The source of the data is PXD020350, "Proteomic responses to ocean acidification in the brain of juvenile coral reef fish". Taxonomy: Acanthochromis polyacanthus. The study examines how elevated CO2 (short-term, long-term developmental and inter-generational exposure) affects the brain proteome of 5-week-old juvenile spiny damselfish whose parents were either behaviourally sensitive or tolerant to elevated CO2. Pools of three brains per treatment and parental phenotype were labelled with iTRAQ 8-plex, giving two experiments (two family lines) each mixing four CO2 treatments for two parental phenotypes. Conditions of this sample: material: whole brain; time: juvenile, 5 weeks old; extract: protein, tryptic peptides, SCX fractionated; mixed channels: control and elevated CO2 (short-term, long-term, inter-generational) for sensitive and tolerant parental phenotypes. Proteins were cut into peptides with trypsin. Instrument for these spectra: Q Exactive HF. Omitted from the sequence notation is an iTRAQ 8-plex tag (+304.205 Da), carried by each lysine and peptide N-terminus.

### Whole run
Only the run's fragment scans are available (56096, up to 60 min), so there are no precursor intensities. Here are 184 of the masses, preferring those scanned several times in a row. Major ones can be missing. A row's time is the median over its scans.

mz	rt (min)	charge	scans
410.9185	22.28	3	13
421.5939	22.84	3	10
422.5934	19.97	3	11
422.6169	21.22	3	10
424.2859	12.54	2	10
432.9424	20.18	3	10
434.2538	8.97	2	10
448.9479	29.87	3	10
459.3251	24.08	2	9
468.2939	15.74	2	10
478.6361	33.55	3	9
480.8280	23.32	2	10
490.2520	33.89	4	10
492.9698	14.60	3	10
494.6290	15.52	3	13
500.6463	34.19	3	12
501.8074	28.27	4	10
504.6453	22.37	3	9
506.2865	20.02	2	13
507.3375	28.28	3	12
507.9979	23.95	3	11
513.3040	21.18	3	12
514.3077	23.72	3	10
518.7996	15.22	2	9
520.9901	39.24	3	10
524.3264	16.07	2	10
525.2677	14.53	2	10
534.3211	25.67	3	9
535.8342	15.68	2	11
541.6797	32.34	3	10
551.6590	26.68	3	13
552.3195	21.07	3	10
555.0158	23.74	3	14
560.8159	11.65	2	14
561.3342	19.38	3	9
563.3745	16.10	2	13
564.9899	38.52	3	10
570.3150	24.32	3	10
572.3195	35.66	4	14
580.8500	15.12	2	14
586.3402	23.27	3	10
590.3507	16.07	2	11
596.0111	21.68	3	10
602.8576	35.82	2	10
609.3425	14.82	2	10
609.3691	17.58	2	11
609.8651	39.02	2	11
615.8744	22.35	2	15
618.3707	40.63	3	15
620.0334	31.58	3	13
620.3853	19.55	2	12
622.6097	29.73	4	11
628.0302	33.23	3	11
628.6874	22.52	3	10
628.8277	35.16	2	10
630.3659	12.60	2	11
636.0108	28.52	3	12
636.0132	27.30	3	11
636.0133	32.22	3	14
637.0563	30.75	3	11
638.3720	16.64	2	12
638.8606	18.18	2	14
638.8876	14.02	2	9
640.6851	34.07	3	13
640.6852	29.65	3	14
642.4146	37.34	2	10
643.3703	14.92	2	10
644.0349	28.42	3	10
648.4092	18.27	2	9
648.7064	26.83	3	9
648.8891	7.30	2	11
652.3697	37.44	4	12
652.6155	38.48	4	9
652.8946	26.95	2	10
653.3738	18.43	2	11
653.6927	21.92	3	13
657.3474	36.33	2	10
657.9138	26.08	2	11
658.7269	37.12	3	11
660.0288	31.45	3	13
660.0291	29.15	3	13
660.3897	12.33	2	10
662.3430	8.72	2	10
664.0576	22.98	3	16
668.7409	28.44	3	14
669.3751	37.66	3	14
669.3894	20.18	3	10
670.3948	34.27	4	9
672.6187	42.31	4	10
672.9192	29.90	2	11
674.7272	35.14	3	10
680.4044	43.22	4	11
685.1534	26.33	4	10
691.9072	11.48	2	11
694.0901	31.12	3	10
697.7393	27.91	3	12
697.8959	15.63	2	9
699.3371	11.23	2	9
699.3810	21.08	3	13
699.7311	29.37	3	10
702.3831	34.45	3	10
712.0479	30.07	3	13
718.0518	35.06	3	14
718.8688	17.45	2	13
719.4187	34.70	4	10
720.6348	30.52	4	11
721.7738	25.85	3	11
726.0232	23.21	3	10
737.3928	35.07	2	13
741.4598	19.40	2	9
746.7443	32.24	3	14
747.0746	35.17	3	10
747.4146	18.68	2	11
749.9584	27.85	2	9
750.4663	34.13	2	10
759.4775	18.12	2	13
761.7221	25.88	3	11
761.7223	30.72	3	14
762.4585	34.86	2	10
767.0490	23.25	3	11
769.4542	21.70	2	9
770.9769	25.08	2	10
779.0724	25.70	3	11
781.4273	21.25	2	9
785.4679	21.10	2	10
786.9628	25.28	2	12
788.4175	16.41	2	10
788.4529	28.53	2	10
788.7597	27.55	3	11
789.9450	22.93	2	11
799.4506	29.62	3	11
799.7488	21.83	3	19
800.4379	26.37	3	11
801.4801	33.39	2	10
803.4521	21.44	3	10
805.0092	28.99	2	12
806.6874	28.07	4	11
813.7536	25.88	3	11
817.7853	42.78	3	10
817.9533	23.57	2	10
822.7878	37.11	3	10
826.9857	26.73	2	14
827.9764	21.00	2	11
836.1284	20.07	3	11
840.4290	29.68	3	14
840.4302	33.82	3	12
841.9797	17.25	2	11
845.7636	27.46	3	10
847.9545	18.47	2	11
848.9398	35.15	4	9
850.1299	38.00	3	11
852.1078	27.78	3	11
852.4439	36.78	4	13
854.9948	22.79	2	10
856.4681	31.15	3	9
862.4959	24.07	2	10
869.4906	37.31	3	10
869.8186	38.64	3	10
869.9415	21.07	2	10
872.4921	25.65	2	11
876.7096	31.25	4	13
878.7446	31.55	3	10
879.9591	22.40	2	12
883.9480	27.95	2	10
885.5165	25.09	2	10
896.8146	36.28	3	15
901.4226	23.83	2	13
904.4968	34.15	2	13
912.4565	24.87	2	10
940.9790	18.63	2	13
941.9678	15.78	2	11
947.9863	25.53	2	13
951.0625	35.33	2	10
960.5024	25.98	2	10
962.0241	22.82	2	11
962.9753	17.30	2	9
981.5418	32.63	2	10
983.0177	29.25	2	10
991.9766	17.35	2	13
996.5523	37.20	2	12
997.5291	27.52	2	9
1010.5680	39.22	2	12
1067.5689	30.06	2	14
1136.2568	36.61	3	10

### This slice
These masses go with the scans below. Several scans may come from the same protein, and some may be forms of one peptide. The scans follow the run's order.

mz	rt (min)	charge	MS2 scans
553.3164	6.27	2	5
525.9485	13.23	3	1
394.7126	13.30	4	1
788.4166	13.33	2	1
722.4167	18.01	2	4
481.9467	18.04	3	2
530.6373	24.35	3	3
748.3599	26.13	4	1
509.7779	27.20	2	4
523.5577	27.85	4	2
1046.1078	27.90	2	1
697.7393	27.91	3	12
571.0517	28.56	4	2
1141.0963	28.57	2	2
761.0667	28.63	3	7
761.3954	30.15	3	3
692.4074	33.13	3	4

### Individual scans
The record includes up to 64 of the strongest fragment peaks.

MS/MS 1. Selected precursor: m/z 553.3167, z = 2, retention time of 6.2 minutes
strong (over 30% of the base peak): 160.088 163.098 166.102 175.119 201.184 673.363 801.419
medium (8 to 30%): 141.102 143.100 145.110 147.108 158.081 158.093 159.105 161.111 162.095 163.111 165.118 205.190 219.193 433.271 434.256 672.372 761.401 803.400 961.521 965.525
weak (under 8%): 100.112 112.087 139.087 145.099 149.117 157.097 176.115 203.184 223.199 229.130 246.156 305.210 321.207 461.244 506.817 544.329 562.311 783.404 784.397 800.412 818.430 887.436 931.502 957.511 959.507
Peptide candidates:
#1 EQQAVAR - very low, 25%
#2 QELNAAR - very low, 25%
More than one peptide fits the precursor and some of the fragments.
From: Aminopeptidase O (A0A3Q1ESV7), if the peptide is right
Interpreted peaks under the best match:
175.119  y1
246.156  y2
544.329  y5
672.372  y6
434.256  b1
562.311  b2
761.401  b4
931.502  b6
158.093  y1-NH3
229.130  y2-NH3
112.087  Imm-R-NH3
305.210  cleaved tag

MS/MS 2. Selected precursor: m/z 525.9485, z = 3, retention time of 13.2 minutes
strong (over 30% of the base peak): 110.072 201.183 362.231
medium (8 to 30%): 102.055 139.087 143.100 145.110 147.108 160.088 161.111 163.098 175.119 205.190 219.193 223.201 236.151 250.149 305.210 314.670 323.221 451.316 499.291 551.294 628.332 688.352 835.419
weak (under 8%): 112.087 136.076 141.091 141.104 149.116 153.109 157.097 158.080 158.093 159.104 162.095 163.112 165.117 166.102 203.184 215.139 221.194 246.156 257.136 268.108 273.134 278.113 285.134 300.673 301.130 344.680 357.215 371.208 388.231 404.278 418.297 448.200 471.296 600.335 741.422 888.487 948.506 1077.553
Peptide candidates:
#1 GHEIFHYNVR - high, 99%
From: Hemopexin (A0A3Q1EJR0)
Interpreted peaks:
175.119  y1
388.231  y3
551.294  y4
688.352  y5
344.680  y5(2+)
835.419  y6
948.506  y7
1077.553  y8
362.231  b1
499.291  b2
250.149  b2(2+)
628.332  b3
314.670  b3(2+)
741.422  b4
371.208  b4(2+)
888.487  b5
158.093  y1-NH3
471.296  a2
600.335  a3
273.134  internal HY-CO
278.113  internal YN
285.134  internal FH
301.130  internal HY
448.200  internal FHY
102.055  Imm-E
110.072  Imm-H
112.087  Imm-R-NH3
136.076  Imm-Y
305.210  cleaved tag

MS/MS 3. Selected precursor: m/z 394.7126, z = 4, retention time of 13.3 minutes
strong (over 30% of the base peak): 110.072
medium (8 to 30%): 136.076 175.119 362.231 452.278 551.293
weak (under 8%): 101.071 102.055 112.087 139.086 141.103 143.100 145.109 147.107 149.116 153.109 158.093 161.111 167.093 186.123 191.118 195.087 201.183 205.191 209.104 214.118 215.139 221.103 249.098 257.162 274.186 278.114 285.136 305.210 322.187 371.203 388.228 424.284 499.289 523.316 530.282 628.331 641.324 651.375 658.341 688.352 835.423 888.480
Same neutral mass as scan 2, in a different charge state and at about the same time. Shared peaks include scan 2's b2, b3, b5, y1, y3, y4, y5 and y6.
Peptide candidates:
#1 GHEIFHYNVR - high, 99%
From: Hemopexin (A0A3Q1EJR0)
Interpreted peaks:
175.119  y1
274.186  y2
388.228  y3
551.293  y4
688.352  y5
835.423  y6
362.231  b1
499.289  b2
628.331  b3
888.480  b5
158.093  y1-NH3
257.162  y2-NH3
371.203  y3-NH3
530.282  y8-H2O(2+)
186.123  internal NV-CO
214.118  internal NV
278.114  internal YN
285.136  internal FH
102.055  Imm-E
110.072  Imm-H
112.087  Imm-R-NH3
136.076  Imm-Y
305.210  cleaved tag

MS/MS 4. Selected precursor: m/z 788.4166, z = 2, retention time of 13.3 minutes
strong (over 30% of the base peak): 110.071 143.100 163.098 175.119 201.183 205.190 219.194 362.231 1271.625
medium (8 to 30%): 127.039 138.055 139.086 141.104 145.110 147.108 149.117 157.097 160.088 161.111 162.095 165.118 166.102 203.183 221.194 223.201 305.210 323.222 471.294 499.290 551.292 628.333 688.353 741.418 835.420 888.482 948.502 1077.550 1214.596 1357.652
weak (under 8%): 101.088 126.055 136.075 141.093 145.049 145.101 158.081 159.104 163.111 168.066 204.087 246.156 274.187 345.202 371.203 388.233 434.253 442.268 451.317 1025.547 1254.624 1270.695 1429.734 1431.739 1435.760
The same neutral mass as scan 3, in a different charge state and at about the same time. The peaks in common include that scan's b3, b5, y1, y2, y3, y4, y5 and y6.
Peptide candidates:
#1 GHEIFHYNVR - high, 99%
From: Hemopexin (A0A3Q1EJR0)
Interpreted peaks:
175.119  y1
274.187  y2
388.233  y3
551.292  y4
688.353  y5
835.420  y6
948.502  y7
1077.550  y8
1214.596  y9
362.231  b1
499.290  b2
628.333  b3
741.418  b4
888.482  b5
1025.547  b6
371.203  y3-NH3
471.294  a2
110.071  Imm-H
136.075  Imm-Y
305.210  cleaved tag

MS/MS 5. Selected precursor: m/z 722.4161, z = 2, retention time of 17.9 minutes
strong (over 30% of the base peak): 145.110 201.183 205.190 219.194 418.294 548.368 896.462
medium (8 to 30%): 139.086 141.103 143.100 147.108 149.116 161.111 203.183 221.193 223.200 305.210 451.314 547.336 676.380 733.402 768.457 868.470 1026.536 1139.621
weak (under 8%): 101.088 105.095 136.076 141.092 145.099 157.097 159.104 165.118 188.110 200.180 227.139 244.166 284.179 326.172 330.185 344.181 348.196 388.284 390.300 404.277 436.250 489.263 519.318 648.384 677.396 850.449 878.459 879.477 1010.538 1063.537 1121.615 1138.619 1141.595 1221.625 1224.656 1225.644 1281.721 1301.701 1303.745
Peptide candidates:
#1 LEEGYPK - high, 99%
From: Hemopexin (A0A3Q1EJR0)
Interpreted peaks:
451.314  y1
548.368  y2
768.457  y4
1026.536  y6
418.294  b1
547.336  b2
676.380  b3
733.402  b4
896.462  b5
879.477  y5-H2O
878.459  b5-H2O
390.300  a1
648.384  a3
868.470  a5
136.076  Imm-Y
305.210  cleaved tag

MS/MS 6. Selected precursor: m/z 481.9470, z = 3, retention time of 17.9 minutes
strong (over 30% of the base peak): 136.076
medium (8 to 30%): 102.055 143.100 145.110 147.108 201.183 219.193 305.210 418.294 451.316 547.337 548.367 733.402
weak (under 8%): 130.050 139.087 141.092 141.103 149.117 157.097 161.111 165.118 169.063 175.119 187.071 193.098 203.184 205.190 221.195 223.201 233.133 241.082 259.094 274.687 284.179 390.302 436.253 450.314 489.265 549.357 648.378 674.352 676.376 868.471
The same neutral mass as scan 5, at another charge and at about the same time. Shared peaks include that scan's b1, b2, b3, b4, y1 and y2.
Peptide candidates:
#1 LEEGYPK - high, 99%
From: Hemopexin (A0A3Q1EJR0)
Interpreted peaks:
451.316  y1
548.367  y2
274.687  y2(2+)
418.294  b1
547.337  b2
676.376  b3
733.402  b4
390.302  a1
648.378  a3
187.071  internal EG
102.055  Imm-E
136.076  Imm-Y
305.210  cleaved tag

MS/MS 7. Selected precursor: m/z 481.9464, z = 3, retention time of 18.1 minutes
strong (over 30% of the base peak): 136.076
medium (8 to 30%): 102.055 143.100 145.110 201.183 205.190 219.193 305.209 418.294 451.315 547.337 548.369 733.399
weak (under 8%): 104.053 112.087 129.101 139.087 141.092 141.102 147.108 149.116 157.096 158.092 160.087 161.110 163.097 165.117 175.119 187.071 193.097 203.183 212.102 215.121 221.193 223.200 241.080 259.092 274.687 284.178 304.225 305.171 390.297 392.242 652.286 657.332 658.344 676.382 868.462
Same neutral mass as scan 5, in a different charge state and at about the same time. Recurring here: scan 5's b1, b2, b3, b4, y1 and y2.
Peptide candidates:
#1 LEEGYPK - high, 99%
From: Hemopexin (A0A3Q1EJR0)
Interpreted peaks:
451.315  y1
548.369  y2
274.687  y2(2+)
418.294  b1
547.337  b2
676.382  b3
733.399  b4
390.297  a1
187.071  internal EG
241.080  internal EE-H2O
259.092  internal EE
102.055  Imm-E
136.076  Imm-Y
305.209  cleaved tag

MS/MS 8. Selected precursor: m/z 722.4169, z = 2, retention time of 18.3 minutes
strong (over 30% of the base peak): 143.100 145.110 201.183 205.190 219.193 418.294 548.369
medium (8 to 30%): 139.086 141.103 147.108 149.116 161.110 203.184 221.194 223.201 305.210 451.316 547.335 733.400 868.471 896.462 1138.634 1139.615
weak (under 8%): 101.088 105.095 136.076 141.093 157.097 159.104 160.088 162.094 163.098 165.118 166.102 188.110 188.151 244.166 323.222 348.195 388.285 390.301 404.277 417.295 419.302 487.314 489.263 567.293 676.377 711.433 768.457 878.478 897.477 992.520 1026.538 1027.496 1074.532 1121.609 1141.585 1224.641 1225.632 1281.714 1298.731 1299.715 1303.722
Same neutral mass as scan 6, at another charge and at about the same time. The peaks in common include scan 6's b1, b2, b3, b4, y1 and y2.
Peptide candidates:
#1 LEEGYPK - high, 99%
From: Hemopexin (A0A3Q1EJR0)
Interpreted peaks:
451.316  y1
548.369  y2
711.433  y3
768.457  y4
1026.538  y6
418.294  b1
547.335  b2
676.377  b3
733.400  b4
896.462  b5
390.301  a1
868.471  a5
136.076  Imm-Y
305.210  cleaved tag

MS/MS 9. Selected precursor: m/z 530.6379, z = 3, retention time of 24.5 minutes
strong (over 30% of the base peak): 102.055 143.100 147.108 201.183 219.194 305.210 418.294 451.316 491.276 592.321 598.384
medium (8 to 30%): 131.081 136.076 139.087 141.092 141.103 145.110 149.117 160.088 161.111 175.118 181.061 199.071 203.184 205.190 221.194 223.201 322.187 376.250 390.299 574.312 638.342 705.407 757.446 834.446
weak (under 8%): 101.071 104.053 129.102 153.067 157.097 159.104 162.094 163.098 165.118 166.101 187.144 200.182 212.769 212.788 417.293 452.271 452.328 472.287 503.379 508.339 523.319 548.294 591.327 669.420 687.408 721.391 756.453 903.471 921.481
Peptide candidates:
#1 ADTIESAFK - high, 99%
From: Hemopexin (A0A3Q1EJR0)
Interpreted peaks:
451.316  y1
598.384  y2
669.420  y3
756.453  y4
376.250  b1
491.276  b2
592.321  b3
705.407  b4
834.446  b5
921.481  b6
574.312  b3-H2O
903.471  b6-H2O
102.055  Imm-E
305.210  cleaved tag

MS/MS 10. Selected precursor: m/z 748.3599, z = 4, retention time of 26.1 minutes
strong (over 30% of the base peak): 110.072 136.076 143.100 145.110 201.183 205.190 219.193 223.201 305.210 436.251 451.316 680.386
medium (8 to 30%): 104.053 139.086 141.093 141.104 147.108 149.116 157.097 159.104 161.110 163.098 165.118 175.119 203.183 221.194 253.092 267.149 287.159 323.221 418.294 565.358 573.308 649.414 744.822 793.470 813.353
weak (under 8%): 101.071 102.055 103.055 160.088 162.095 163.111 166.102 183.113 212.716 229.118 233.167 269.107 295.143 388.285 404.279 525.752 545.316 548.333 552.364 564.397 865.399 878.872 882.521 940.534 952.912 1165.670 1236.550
Peptide candidates:
#1 MHYEGQADHDHMFFFLDNK - high, 99%
From: Hemopexin (A0A3Q1EJR0)
Interpreted peaks:
451.316  y1
565.358  y2
680.386  y3
793.470  y4
940.534  y5
436.251  b1
573.308  b2
287.159  b2(2+)
525.752  b6(2+)
1236.550  b8
744.822  b10(2+)
813.353  b11(2+)
878.872  b12(2+)
548.333  y2-NH3
545.316  a2
101.071  Imm-Q
102.055  Imm-E
104.053  Imm-M
110.072  Imm-H
136.076  Imm-Y
305.210  cleaved tag

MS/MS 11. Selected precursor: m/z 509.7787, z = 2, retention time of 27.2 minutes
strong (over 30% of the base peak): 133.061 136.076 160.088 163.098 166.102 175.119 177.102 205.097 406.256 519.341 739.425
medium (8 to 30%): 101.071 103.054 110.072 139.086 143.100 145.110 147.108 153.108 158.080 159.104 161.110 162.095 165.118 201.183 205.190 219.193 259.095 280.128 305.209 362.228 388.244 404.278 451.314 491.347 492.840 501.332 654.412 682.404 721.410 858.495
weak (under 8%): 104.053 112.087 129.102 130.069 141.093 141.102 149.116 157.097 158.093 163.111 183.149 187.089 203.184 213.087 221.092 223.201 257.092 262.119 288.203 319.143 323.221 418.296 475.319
Peptide candidates:
#1 TLYGFGG - fairly high, 95%
From: Histone H4 (A0A3Q1FG14)
Interpreted peaks:
133.061  y2
280.128  y3
406.256  b1
519.341  b2
682.404  b3
739.425  b4
262.119  y3-H2O
501.332  b2-H2O
721.410  b4-H2O
491.347  a2
654.412  a3
136.076  Imm-Y
305.209  cleaved tag

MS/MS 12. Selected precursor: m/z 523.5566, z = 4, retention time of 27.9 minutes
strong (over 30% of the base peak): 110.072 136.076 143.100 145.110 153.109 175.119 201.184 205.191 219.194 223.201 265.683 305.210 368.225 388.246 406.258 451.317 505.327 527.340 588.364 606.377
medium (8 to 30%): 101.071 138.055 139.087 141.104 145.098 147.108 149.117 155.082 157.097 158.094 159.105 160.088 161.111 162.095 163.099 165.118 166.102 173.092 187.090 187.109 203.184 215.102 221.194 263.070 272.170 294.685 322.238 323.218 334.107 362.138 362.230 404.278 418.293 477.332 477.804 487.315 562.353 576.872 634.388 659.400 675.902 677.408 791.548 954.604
Peptide candidates:
#1 TVTAM(+15.99)DVVYALKR - high, 99%
From: Histone H4 (A0A3Q1FG14)
Interpreted peaks:
175.119  y1
791.548  y4
954.604  y5
477.804  y5(2+)
527.340  y6(2+)
576.872  y7(2+)
634.388  y8(2+)
406.258  b1
505.327  b2
606.377  b3
677.408  b4
158.094  y1-NH3
487.315  b2-H2O
588.364  b3-H2O
659.400  b4-H2O
477.332  a2
334.107  internal AM(+15.99)D
362.138  internal M(+15.99)DV
136.076  Imm-Y
305.210  cleaved tag

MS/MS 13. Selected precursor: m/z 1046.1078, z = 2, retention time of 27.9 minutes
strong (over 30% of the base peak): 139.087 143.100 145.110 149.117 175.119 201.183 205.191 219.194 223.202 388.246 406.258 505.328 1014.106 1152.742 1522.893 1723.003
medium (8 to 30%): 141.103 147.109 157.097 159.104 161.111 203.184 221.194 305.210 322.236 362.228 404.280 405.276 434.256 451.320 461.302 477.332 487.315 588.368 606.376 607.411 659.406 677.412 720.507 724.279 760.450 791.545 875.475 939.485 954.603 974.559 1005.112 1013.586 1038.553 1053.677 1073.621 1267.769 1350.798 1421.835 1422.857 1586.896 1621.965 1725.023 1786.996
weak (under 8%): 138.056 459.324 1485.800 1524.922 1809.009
Same neutral mass as scan 12, in a different charge state and at about the same time. Shared peaks include that scan's b1, b2, b3, b4, y1, y4 and y5.
Peptide candidates:
#1 TVTAM(+15.99)DVVYALKR - high, 99%
From: Histone H4 (A0A3Q1FG14)
Interpreted peaks:
175.119  y1
607.411  y2
720.507  y3
791.545  y4
954.603  y5
1053.677  y6
1152.742  y7
1267.769  y8
1586.896  y11
406.258  b1
505.328  b2
606.376  b3
677.412  b4
939.485  b6
1038.553  b7
1350.798  y9-CH4SO
1421.835  y10-CH4SO
1522.893  y11-CH4SO
1621.965  y12-CH4SO
487.315  b2-H2O
588.368  b3-H2O
659.406  b4-H2O
760.450  b5-CH4SO
875.475  b6-CH4SO
1073.621  b8-CH4SO
477.332  a2
1014.106  p-CH4SO(2+)

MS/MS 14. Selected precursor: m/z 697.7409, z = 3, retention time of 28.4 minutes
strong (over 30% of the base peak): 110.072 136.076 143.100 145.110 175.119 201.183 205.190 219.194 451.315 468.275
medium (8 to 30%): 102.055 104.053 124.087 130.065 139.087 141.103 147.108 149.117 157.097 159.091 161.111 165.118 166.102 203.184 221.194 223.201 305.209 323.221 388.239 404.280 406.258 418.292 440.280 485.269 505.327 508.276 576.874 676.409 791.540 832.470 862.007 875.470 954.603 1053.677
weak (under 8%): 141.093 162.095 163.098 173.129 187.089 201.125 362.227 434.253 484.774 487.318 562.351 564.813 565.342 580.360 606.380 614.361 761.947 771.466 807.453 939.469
The same neutral mass as scan 13, in a different charge state and at about the same time. Recurring here: that scan's b1, b2, b3, b6, y1, y4, y5 and y6.
Peptide candidates:
#1 TVTAM(+15.99)DVVYALKR - high, 99%
From: Histone H4 (A0A3Q1FG14)
Interpreted peaks:
175.119  y1
791.540  y4
954.603  y5
1053.677  y6
576.874  y7(2+)
406.258  b1
505.327  b2
606.380  b3
939.469  b6
487.318  b2-H2O
676.409  p-CH4SO(3+)
104.053  Imm-M
136.076  Imm-Y

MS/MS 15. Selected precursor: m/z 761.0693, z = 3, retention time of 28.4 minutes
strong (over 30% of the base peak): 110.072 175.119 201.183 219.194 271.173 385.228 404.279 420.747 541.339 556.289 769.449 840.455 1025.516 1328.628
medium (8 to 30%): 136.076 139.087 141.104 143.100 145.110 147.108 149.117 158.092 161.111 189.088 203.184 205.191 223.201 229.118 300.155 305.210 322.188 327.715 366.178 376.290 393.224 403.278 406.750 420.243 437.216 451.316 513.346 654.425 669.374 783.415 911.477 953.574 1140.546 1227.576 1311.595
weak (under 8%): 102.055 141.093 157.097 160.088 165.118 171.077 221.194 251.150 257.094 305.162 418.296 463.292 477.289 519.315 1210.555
Peptide candidates:
#1 VHLDAITSDNAGNIYAFR - high, 99%
From: Hemopexin (A0A3Q1EJR0)
Interpreted peaks:
175.119  y1
322.188  y2
393.224  y3
556.289  y4
669.374  y5
783.415  y6
911.477  y8
1025.516  y9
1140.546  y10
1227.576  y11
1328.628  y12
404.279  b1
541.339  b2
271.173  b2(2+)
654.425  b3
327.715  b3(2+)
769.449  b4
385.228  b4(2+)
420.747  b5(2+)
953.574  b6
477.289  b6(2+)
158.092  y1-NH3
305.162  y2-NH3
1210.555  y11-NH3
1311.595  y12-NH3
376.290  a1
513.346  a2
171.077  internal TS-H2O
189.088  internal TS
229.118  internal LD
251.150  internal HL
300.155  internal LDA
366.178  internal HLD
437.216  internal HLDA
110.072  Imm-H
136.076  Imm-Y
305.210  cleaved tag

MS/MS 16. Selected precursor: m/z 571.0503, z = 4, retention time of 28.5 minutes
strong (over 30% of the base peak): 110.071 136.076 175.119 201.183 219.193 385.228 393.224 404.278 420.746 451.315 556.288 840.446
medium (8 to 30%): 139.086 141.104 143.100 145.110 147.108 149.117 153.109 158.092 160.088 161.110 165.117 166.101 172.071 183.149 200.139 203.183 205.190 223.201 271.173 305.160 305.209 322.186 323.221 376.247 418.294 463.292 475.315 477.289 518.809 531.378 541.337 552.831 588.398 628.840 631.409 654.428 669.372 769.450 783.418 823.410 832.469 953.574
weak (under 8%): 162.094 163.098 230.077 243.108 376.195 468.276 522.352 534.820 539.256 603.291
Same neutral mass as scan 15, in a different charge state and at about the same time. Shared peaks include that scan's b6, b6(2+), y1, y2, y3, y4, y5 and y6.
Peptide candidates:
#1 VHLDAITSDNAGNIYAFR - high, 99%
From: Hemopexin (A0A3Q1EJR0)
Interpreted peaks:
175.119  y1
322.186  y2
393.224  y3
556.288  y4
669.372  y5
783.418  y6
840.446  y7
404.278  b1
541.337  b2
271.173  b2(2+)
654.428  b3
769.450  b4
385.228  b4(2+)
420.746  b5(2+)
953.574  b6
477.289  b6(2+)
628.840  b9(2+)
158.092  y1-NH3
305.160  y2-NH3
376.195  y3-NH3
539.256  y4-NH3
823.410  y7-NH3
468.276  b6-H2O(2+)
518.809  b7-H2O(2+)
172.071  internal GN
230.077  internal DN
243.108  internal NAG
110.071  Imm-H
136.076  Imm-Y

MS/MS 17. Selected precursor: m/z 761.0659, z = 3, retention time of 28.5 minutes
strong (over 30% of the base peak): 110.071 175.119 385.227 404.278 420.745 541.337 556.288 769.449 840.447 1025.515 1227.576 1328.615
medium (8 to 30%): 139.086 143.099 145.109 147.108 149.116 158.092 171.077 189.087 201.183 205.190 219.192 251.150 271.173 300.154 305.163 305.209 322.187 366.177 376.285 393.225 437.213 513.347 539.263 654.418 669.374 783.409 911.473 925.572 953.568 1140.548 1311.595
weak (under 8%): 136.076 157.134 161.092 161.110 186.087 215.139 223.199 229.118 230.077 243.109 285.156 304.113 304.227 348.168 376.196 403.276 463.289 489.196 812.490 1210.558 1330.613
The same neutral mass as scan 16, in a different charge state and at about the same time. The peaks in common include scan 16's b6, y1, y2, y3, y4, y5, y6 and y7.
Peptide candidates:
#1 VHLDAITSDNAGNIYAFR - high, 99%
From: Hemopexin (A0A3Q1EJR0)
Interpreted peaks:
175.119  y1
322.187  y2
393.225  y3
556.288  y4
669.374  y5
783.409  y6
840.447  y7
911.473  y8
1025.515  y9
1140.548  y10
1227.576  y11
1328.615  y12
404.278  b1
541.337  b2
271.173  b2(2+)
654.418  b3
769.449  b4
385.227  b4(2+)
420.745  b5(2+)
953.568  b6
158.092  y1-NH3
305.163  y2-NH3
376.196  y3-NH3
539.263  y4-NH3
1210.558  y11-NH3
1311.595  y12-NH3
376.285  a1
513.347  a2
925.572  a6
161.092  internal TS-CO
171.077  internal TS-H2O
186.087  internal NA
189.087  internal TS
215.139  internal IT
229.118  internal LD
230.077  internal DN
243.109  internal NAG
251.150  internal HL
285.156  internal GNI
300.154  internal LDA
304.113  internal TSD
366.177  internal HLD
437.213  internal HLDA
110.071  Imm-H
136.076  Imm-Y
305.209  cleaved tag

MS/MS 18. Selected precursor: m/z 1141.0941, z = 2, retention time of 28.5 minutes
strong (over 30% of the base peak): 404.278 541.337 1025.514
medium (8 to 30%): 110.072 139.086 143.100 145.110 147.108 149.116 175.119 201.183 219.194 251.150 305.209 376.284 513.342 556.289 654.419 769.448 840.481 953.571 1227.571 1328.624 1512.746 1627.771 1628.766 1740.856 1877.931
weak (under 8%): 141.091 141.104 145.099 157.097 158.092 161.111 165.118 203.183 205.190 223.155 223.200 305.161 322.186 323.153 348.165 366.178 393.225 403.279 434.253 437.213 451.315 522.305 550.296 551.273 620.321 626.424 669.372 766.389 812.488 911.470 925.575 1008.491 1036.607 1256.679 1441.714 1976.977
The same neutral mass as scan 16, at another charge and at about the same time. Shared peaks include that scan's b3, b4, b6, y1, y2, y3, y4 and y5.
Peptide candidates:
#1 VHLDAITSDNAGNIYAFR - high, 99%
From: Hemopexin (A0A3Q1EJR0)
Interpreted peaks:
175.119  y1
322.186  y2
393.225  y3
556.289  y4
669.372  y5
911.470  y8
1025.514  y9
1227.571  y11
1328.624  y12
1441.714  y13
1512.746  y14
1627.771  y15
1740.856  y16
1877.931  y17
404.278  b1
541.337  b2
654.419  b3
769.448  b4
840.481  b5
953.571  b6
1256.679  b9
158.092  y1-NH3
305.161  y2-NH3
766.389  y6-NH3
1008.491  y9-NH3
1036.607  b7-H2O
376.284  a1
513.342  a2
626.424  a3
812.488  a5
925.575  a6
223.155  internal HL-CO
251.150  internal HL
366.178  internal HLD
437.213  internal HLDA
110.072  Imm-H
1628.766  y15 iso1

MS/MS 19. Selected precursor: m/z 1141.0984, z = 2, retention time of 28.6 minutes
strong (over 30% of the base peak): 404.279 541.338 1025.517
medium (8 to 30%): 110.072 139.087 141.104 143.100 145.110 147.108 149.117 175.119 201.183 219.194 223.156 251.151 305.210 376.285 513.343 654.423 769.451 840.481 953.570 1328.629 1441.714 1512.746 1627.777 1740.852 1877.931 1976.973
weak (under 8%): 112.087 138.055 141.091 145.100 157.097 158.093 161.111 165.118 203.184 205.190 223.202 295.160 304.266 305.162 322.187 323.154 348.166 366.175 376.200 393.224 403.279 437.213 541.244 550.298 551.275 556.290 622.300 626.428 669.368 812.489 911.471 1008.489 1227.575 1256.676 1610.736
The same neutral mass as scan 15, in a different charge state and at about the same time. Shared peaks include that scan's y2, y3, y4, y5, y8, y9, y11 and y12.
Peptide candidates:
#1 VHLDAITSDNAGNIYAFR - high, 99%
From: Hemopexin (A0A3Q1EJR0)
Interpreted peaks:
175.119  y1
322.187  y2
393.224  y3
556.290  y4
669.368  y5
911.471  y8
1025.517  y9
1227.575  y11
1328.629  y12
1441.714  y13
1512.746  y14
1627.777  y15
1740.852  y16
1877.931  y17
404.279  b1
541.338  b2
654.423  b3
769.451  b4
840.481  b5
953.570  b6
1256.676  b9
158.093  y1-NH3
305.162  y2-NH3
376.200  y3-NH3
1008.489  y9-NH3
1610.736  y15-NH3
376.285  a1
513.343  a2
626.428  a3
812.489  a5
223.156  internal HL-CO
251.151  internal HL
366.175  internal HLD
437.213  internal HLDA
110.072  Imm-H
112.087  Imm-R-NH3
305.210  cleaved tag

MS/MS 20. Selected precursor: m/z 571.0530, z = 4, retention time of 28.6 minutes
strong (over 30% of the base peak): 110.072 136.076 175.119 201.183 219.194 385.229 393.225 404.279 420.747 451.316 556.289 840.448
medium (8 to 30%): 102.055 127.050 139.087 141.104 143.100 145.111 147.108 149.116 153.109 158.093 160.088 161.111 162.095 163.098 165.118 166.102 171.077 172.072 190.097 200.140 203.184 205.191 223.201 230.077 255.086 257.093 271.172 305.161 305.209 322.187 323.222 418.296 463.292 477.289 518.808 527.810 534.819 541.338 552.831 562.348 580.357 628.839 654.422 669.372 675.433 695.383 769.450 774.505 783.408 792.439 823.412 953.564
The same neutral mass as scan 19, in a different charge state and at about the same time. The peaks in common include scan 19's b3, b4, b6, y1, y2, y3, y4 and y5.
Peptide candidates:
#1 VHLDAITSDNAGNIYAFR - high, 99%
From: Hemopexin (A0A3Q1EJR0)
Interpreted peaks:
175.119  y1
322.187  y2
393.225  y3
556.289  y4
669.372  y5
783.408  y6
840.448  y7
404.279  b1
541.338  b2
271.172  b2(2+)
654.422  b3
769.450  b4
385.229  b4(2+)
420.747  b5(2+)
953.564  b6
477.289  b6(2+)
527.810  b7(2+)
628.839  b9(2+)
158.093  y1-NH3
305.161  y2-NH3
823.412  y7-NH3
518.808  b7-H2O(2+)
172.072  internal GN
230.077  internal DN
110.072  Imm-H
136.076  Imm-Y

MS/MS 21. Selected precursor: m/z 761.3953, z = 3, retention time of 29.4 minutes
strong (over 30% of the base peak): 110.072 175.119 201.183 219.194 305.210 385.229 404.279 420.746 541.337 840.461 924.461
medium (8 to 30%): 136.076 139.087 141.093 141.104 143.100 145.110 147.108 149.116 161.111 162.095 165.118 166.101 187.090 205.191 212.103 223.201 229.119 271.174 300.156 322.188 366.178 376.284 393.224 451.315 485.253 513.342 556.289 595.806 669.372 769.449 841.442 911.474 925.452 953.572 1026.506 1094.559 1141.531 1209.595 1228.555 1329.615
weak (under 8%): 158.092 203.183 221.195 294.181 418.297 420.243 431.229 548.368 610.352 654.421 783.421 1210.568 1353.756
Compared with scan 15, this peptide measures about 0.98 Da heavier. Recurring here: scan 15's b6, y1, y2, y3, y4, y5, y6 and y8. Shifted by that mass: scan 15's y9 to 1026.506, y10 to 1141.531, y11 to 1228.555, y12 to 1329.615.
Peptide candidates:
#1 VHLDAITSDN(+0.98)AGNIYAFR - high, 98%
From: Hemopexin (A0A3Q1EJR0)
Interpreted peaks:
175.119  y1
322.188  y2
393.224  y3
556.289  y4
669.372  y5
783.421  y6
911.474  y8
1026.506  y9
1141.531  y10
1228.555  y11
1329.615  y12
404.279  b1
541.337  b2
271.174  b2(2+)
654.421  b3
769.449  b4
385.229  b4(2+)
420.746  b5(2+)
953.572  b6
158.092  y1-NH3
1210.568  y11-H2O
376.284  a1
513.342  a2
229.119  internal LD
300.156  internal LDA
366.178  internal HLD
110.072  Imm-H
136.076  Imm-Y
305.210  cleaved tag

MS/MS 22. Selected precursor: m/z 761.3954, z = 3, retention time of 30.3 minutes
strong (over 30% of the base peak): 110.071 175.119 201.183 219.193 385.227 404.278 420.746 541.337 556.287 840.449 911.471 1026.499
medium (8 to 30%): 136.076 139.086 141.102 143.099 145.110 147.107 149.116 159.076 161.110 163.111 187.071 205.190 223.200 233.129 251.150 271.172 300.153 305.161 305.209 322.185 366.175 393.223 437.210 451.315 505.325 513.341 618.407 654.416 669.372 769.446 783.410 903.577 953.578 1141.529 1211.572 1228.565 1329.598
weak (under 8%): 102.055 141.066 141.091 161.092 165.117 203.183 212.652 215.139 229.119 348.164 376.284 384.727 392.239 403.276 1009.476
The same precursor as scan 21. Recurring here: scan 21's y4, y5, y6, y8, y9, y10, y11 and y12.
Peptide candidates:
#1 VHLDAITSDN(+0.98)AGNIYAFR - high, 99%
From: Hemopexin (A0A3Q1EJR0)
Interpreted peaks:
175.119  y1
322.185  y2
393.223  y3
556.287  y4
669.372  y5
783.410  y6
840.449  y7
911.471  y8
1026.499  y9
1141.529  y10
1228.565  y11
1329.598  y12
404.278  b1
541.337  b2
271.172  b2(2+)
654.416  b3
769.446  b4
385.227  b4(2+)
420.746  b5(2+)
953.578  b6
305.161  y2-NH3
1009.476  y9-NH3
376.284  a1
513.341  a2
159.076  internal DA-CO
187.071  internal DA
215.139  internal IT
229.119  internal LD
251.150  internal HL
300.153  internal LDA
366.175  internal HLD
437.210  internal HLDA
110.071  Imm-H
136.076  Imm-Y
305.209  cleaved tag

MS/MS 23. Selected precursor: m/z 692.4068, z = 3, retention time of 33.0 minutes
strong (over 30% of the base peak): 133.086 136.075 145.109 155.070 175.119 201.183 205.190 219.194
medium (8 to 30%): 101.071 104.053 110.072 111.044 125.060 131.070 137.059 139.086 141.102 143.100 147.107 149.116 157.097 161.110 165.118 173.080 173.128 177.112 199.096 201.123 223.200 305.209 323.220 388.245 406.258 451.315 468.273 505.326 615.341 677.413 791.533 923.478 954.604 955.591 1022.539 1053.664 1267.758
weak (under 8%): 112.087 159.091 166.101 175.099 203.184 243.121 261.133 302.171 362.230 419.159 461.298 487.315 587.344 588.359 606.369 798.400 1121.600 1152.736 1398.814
Relative to scan 12, this peptide measures about 16.00 Da lighter. The peaks in common include that scan's b1, b2, b3, b4, y1, y4 and y5.
Peptide candidates:
#1 TVTAMDVVYALKR - high, 99%
From: Histone H4 (A0A3Q1FG14)
Interpreted peaks:
175.119  y1
791.533  y4
954.604  y5
1053.664  y6
1152.736  y7
1267.758  y8
1398.814  y9
406.258  b1
505.326  b2
606.369  b3
677.413  b4
923.478  b6
1022.539  b7
1121.600  b8
487.315  b2-H2O
588.359  b3-H2O
419.159  internal TAMD
104.053  Imm-M
112.087  Imm-R-NH3
136.075  Imm-Y
305.209  cleaved tag

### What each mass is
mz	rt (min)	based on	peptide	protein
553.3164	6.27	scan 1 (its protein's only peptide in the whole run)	EQQAVAR (only a guess)	Aminopeptidase O (A0A3Q1ESV7), if the peptide is right (rests on one peptide)
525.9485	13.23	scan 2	GHEIFHYNVR	Hemopexin (A0A3Q1EJR0)
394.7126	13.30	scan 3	GHEIFHYNVR	Hemopexin (A0A3Q1EJR0)
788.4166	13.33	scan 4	GHEIFHYNVR	Hemopexin (A0A3Q1EJR0)
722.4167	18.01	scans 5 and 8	LEEGYPK	Hemopexin (A0A3Q1EJR0)
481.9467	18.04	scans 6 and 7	LEEGYPK	Hemopexin (A0A3Q1EJR0)
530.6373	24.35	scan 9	ADTIESAFK	Hemopexin (A0A3Q1EJR0)
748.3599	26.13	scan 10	MHYEGQADHDHMFFFLDNK	Hemopexin (A0A3Q1EJR0)
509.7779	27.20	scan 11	TLYGFGG	Histone H4 (A0A3Q1FG14)
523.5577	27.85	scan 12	TVTAM(+15.99)DVVYALKR	Histone H4 (A0A3Q1FG14)
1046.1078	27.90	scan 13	TVTAM(+15.99)DVVYALKR	Histone H4 (A0A3Q1FG14)
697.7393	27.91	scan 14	TVTAM(+15.99)DVVYALKR	Histone H4 (A0A3Q1FG14)
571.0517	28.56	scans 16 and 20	VHLDAITSDNAGNIYAFR	Hemopexin (A0A3Q1EJR0)
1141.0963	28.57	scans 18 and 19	VHLDAITSDNAGNIYAFR	Hemopexin (A0A3Q1EJR0)
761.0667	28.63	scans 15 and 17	VHLDAITSDNAGNIYAFR	Hemopexin (A0A3Q1EJR0)
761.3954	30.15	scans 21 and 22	VHLDAITSDN(+0.98)AGNIYAFR	Hemopexin (A0A3Q1EJR0)
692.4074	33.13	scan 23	TVTAMDVVYALKR	Histone H4 (A0A3Q1FG14)

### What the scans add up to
- Scans 2, 3, 4, 5, 6, 7, 8, 9, 10, 15, 16, 17, 18, 19, 20, 21 and 22: 5 peptides of Hemopexin (A0A3Q1EJR0). These scans cover residues 121-139, 148-154, 188-197, 273-290 and 306-314 of its 462 residues.
- Scans 11, 12, 13, 14 and 23: 2 peptides of Histone H4 (A0A3Q1FG14). These scans cover residues 110-122 and 126-132 of its 132 residues.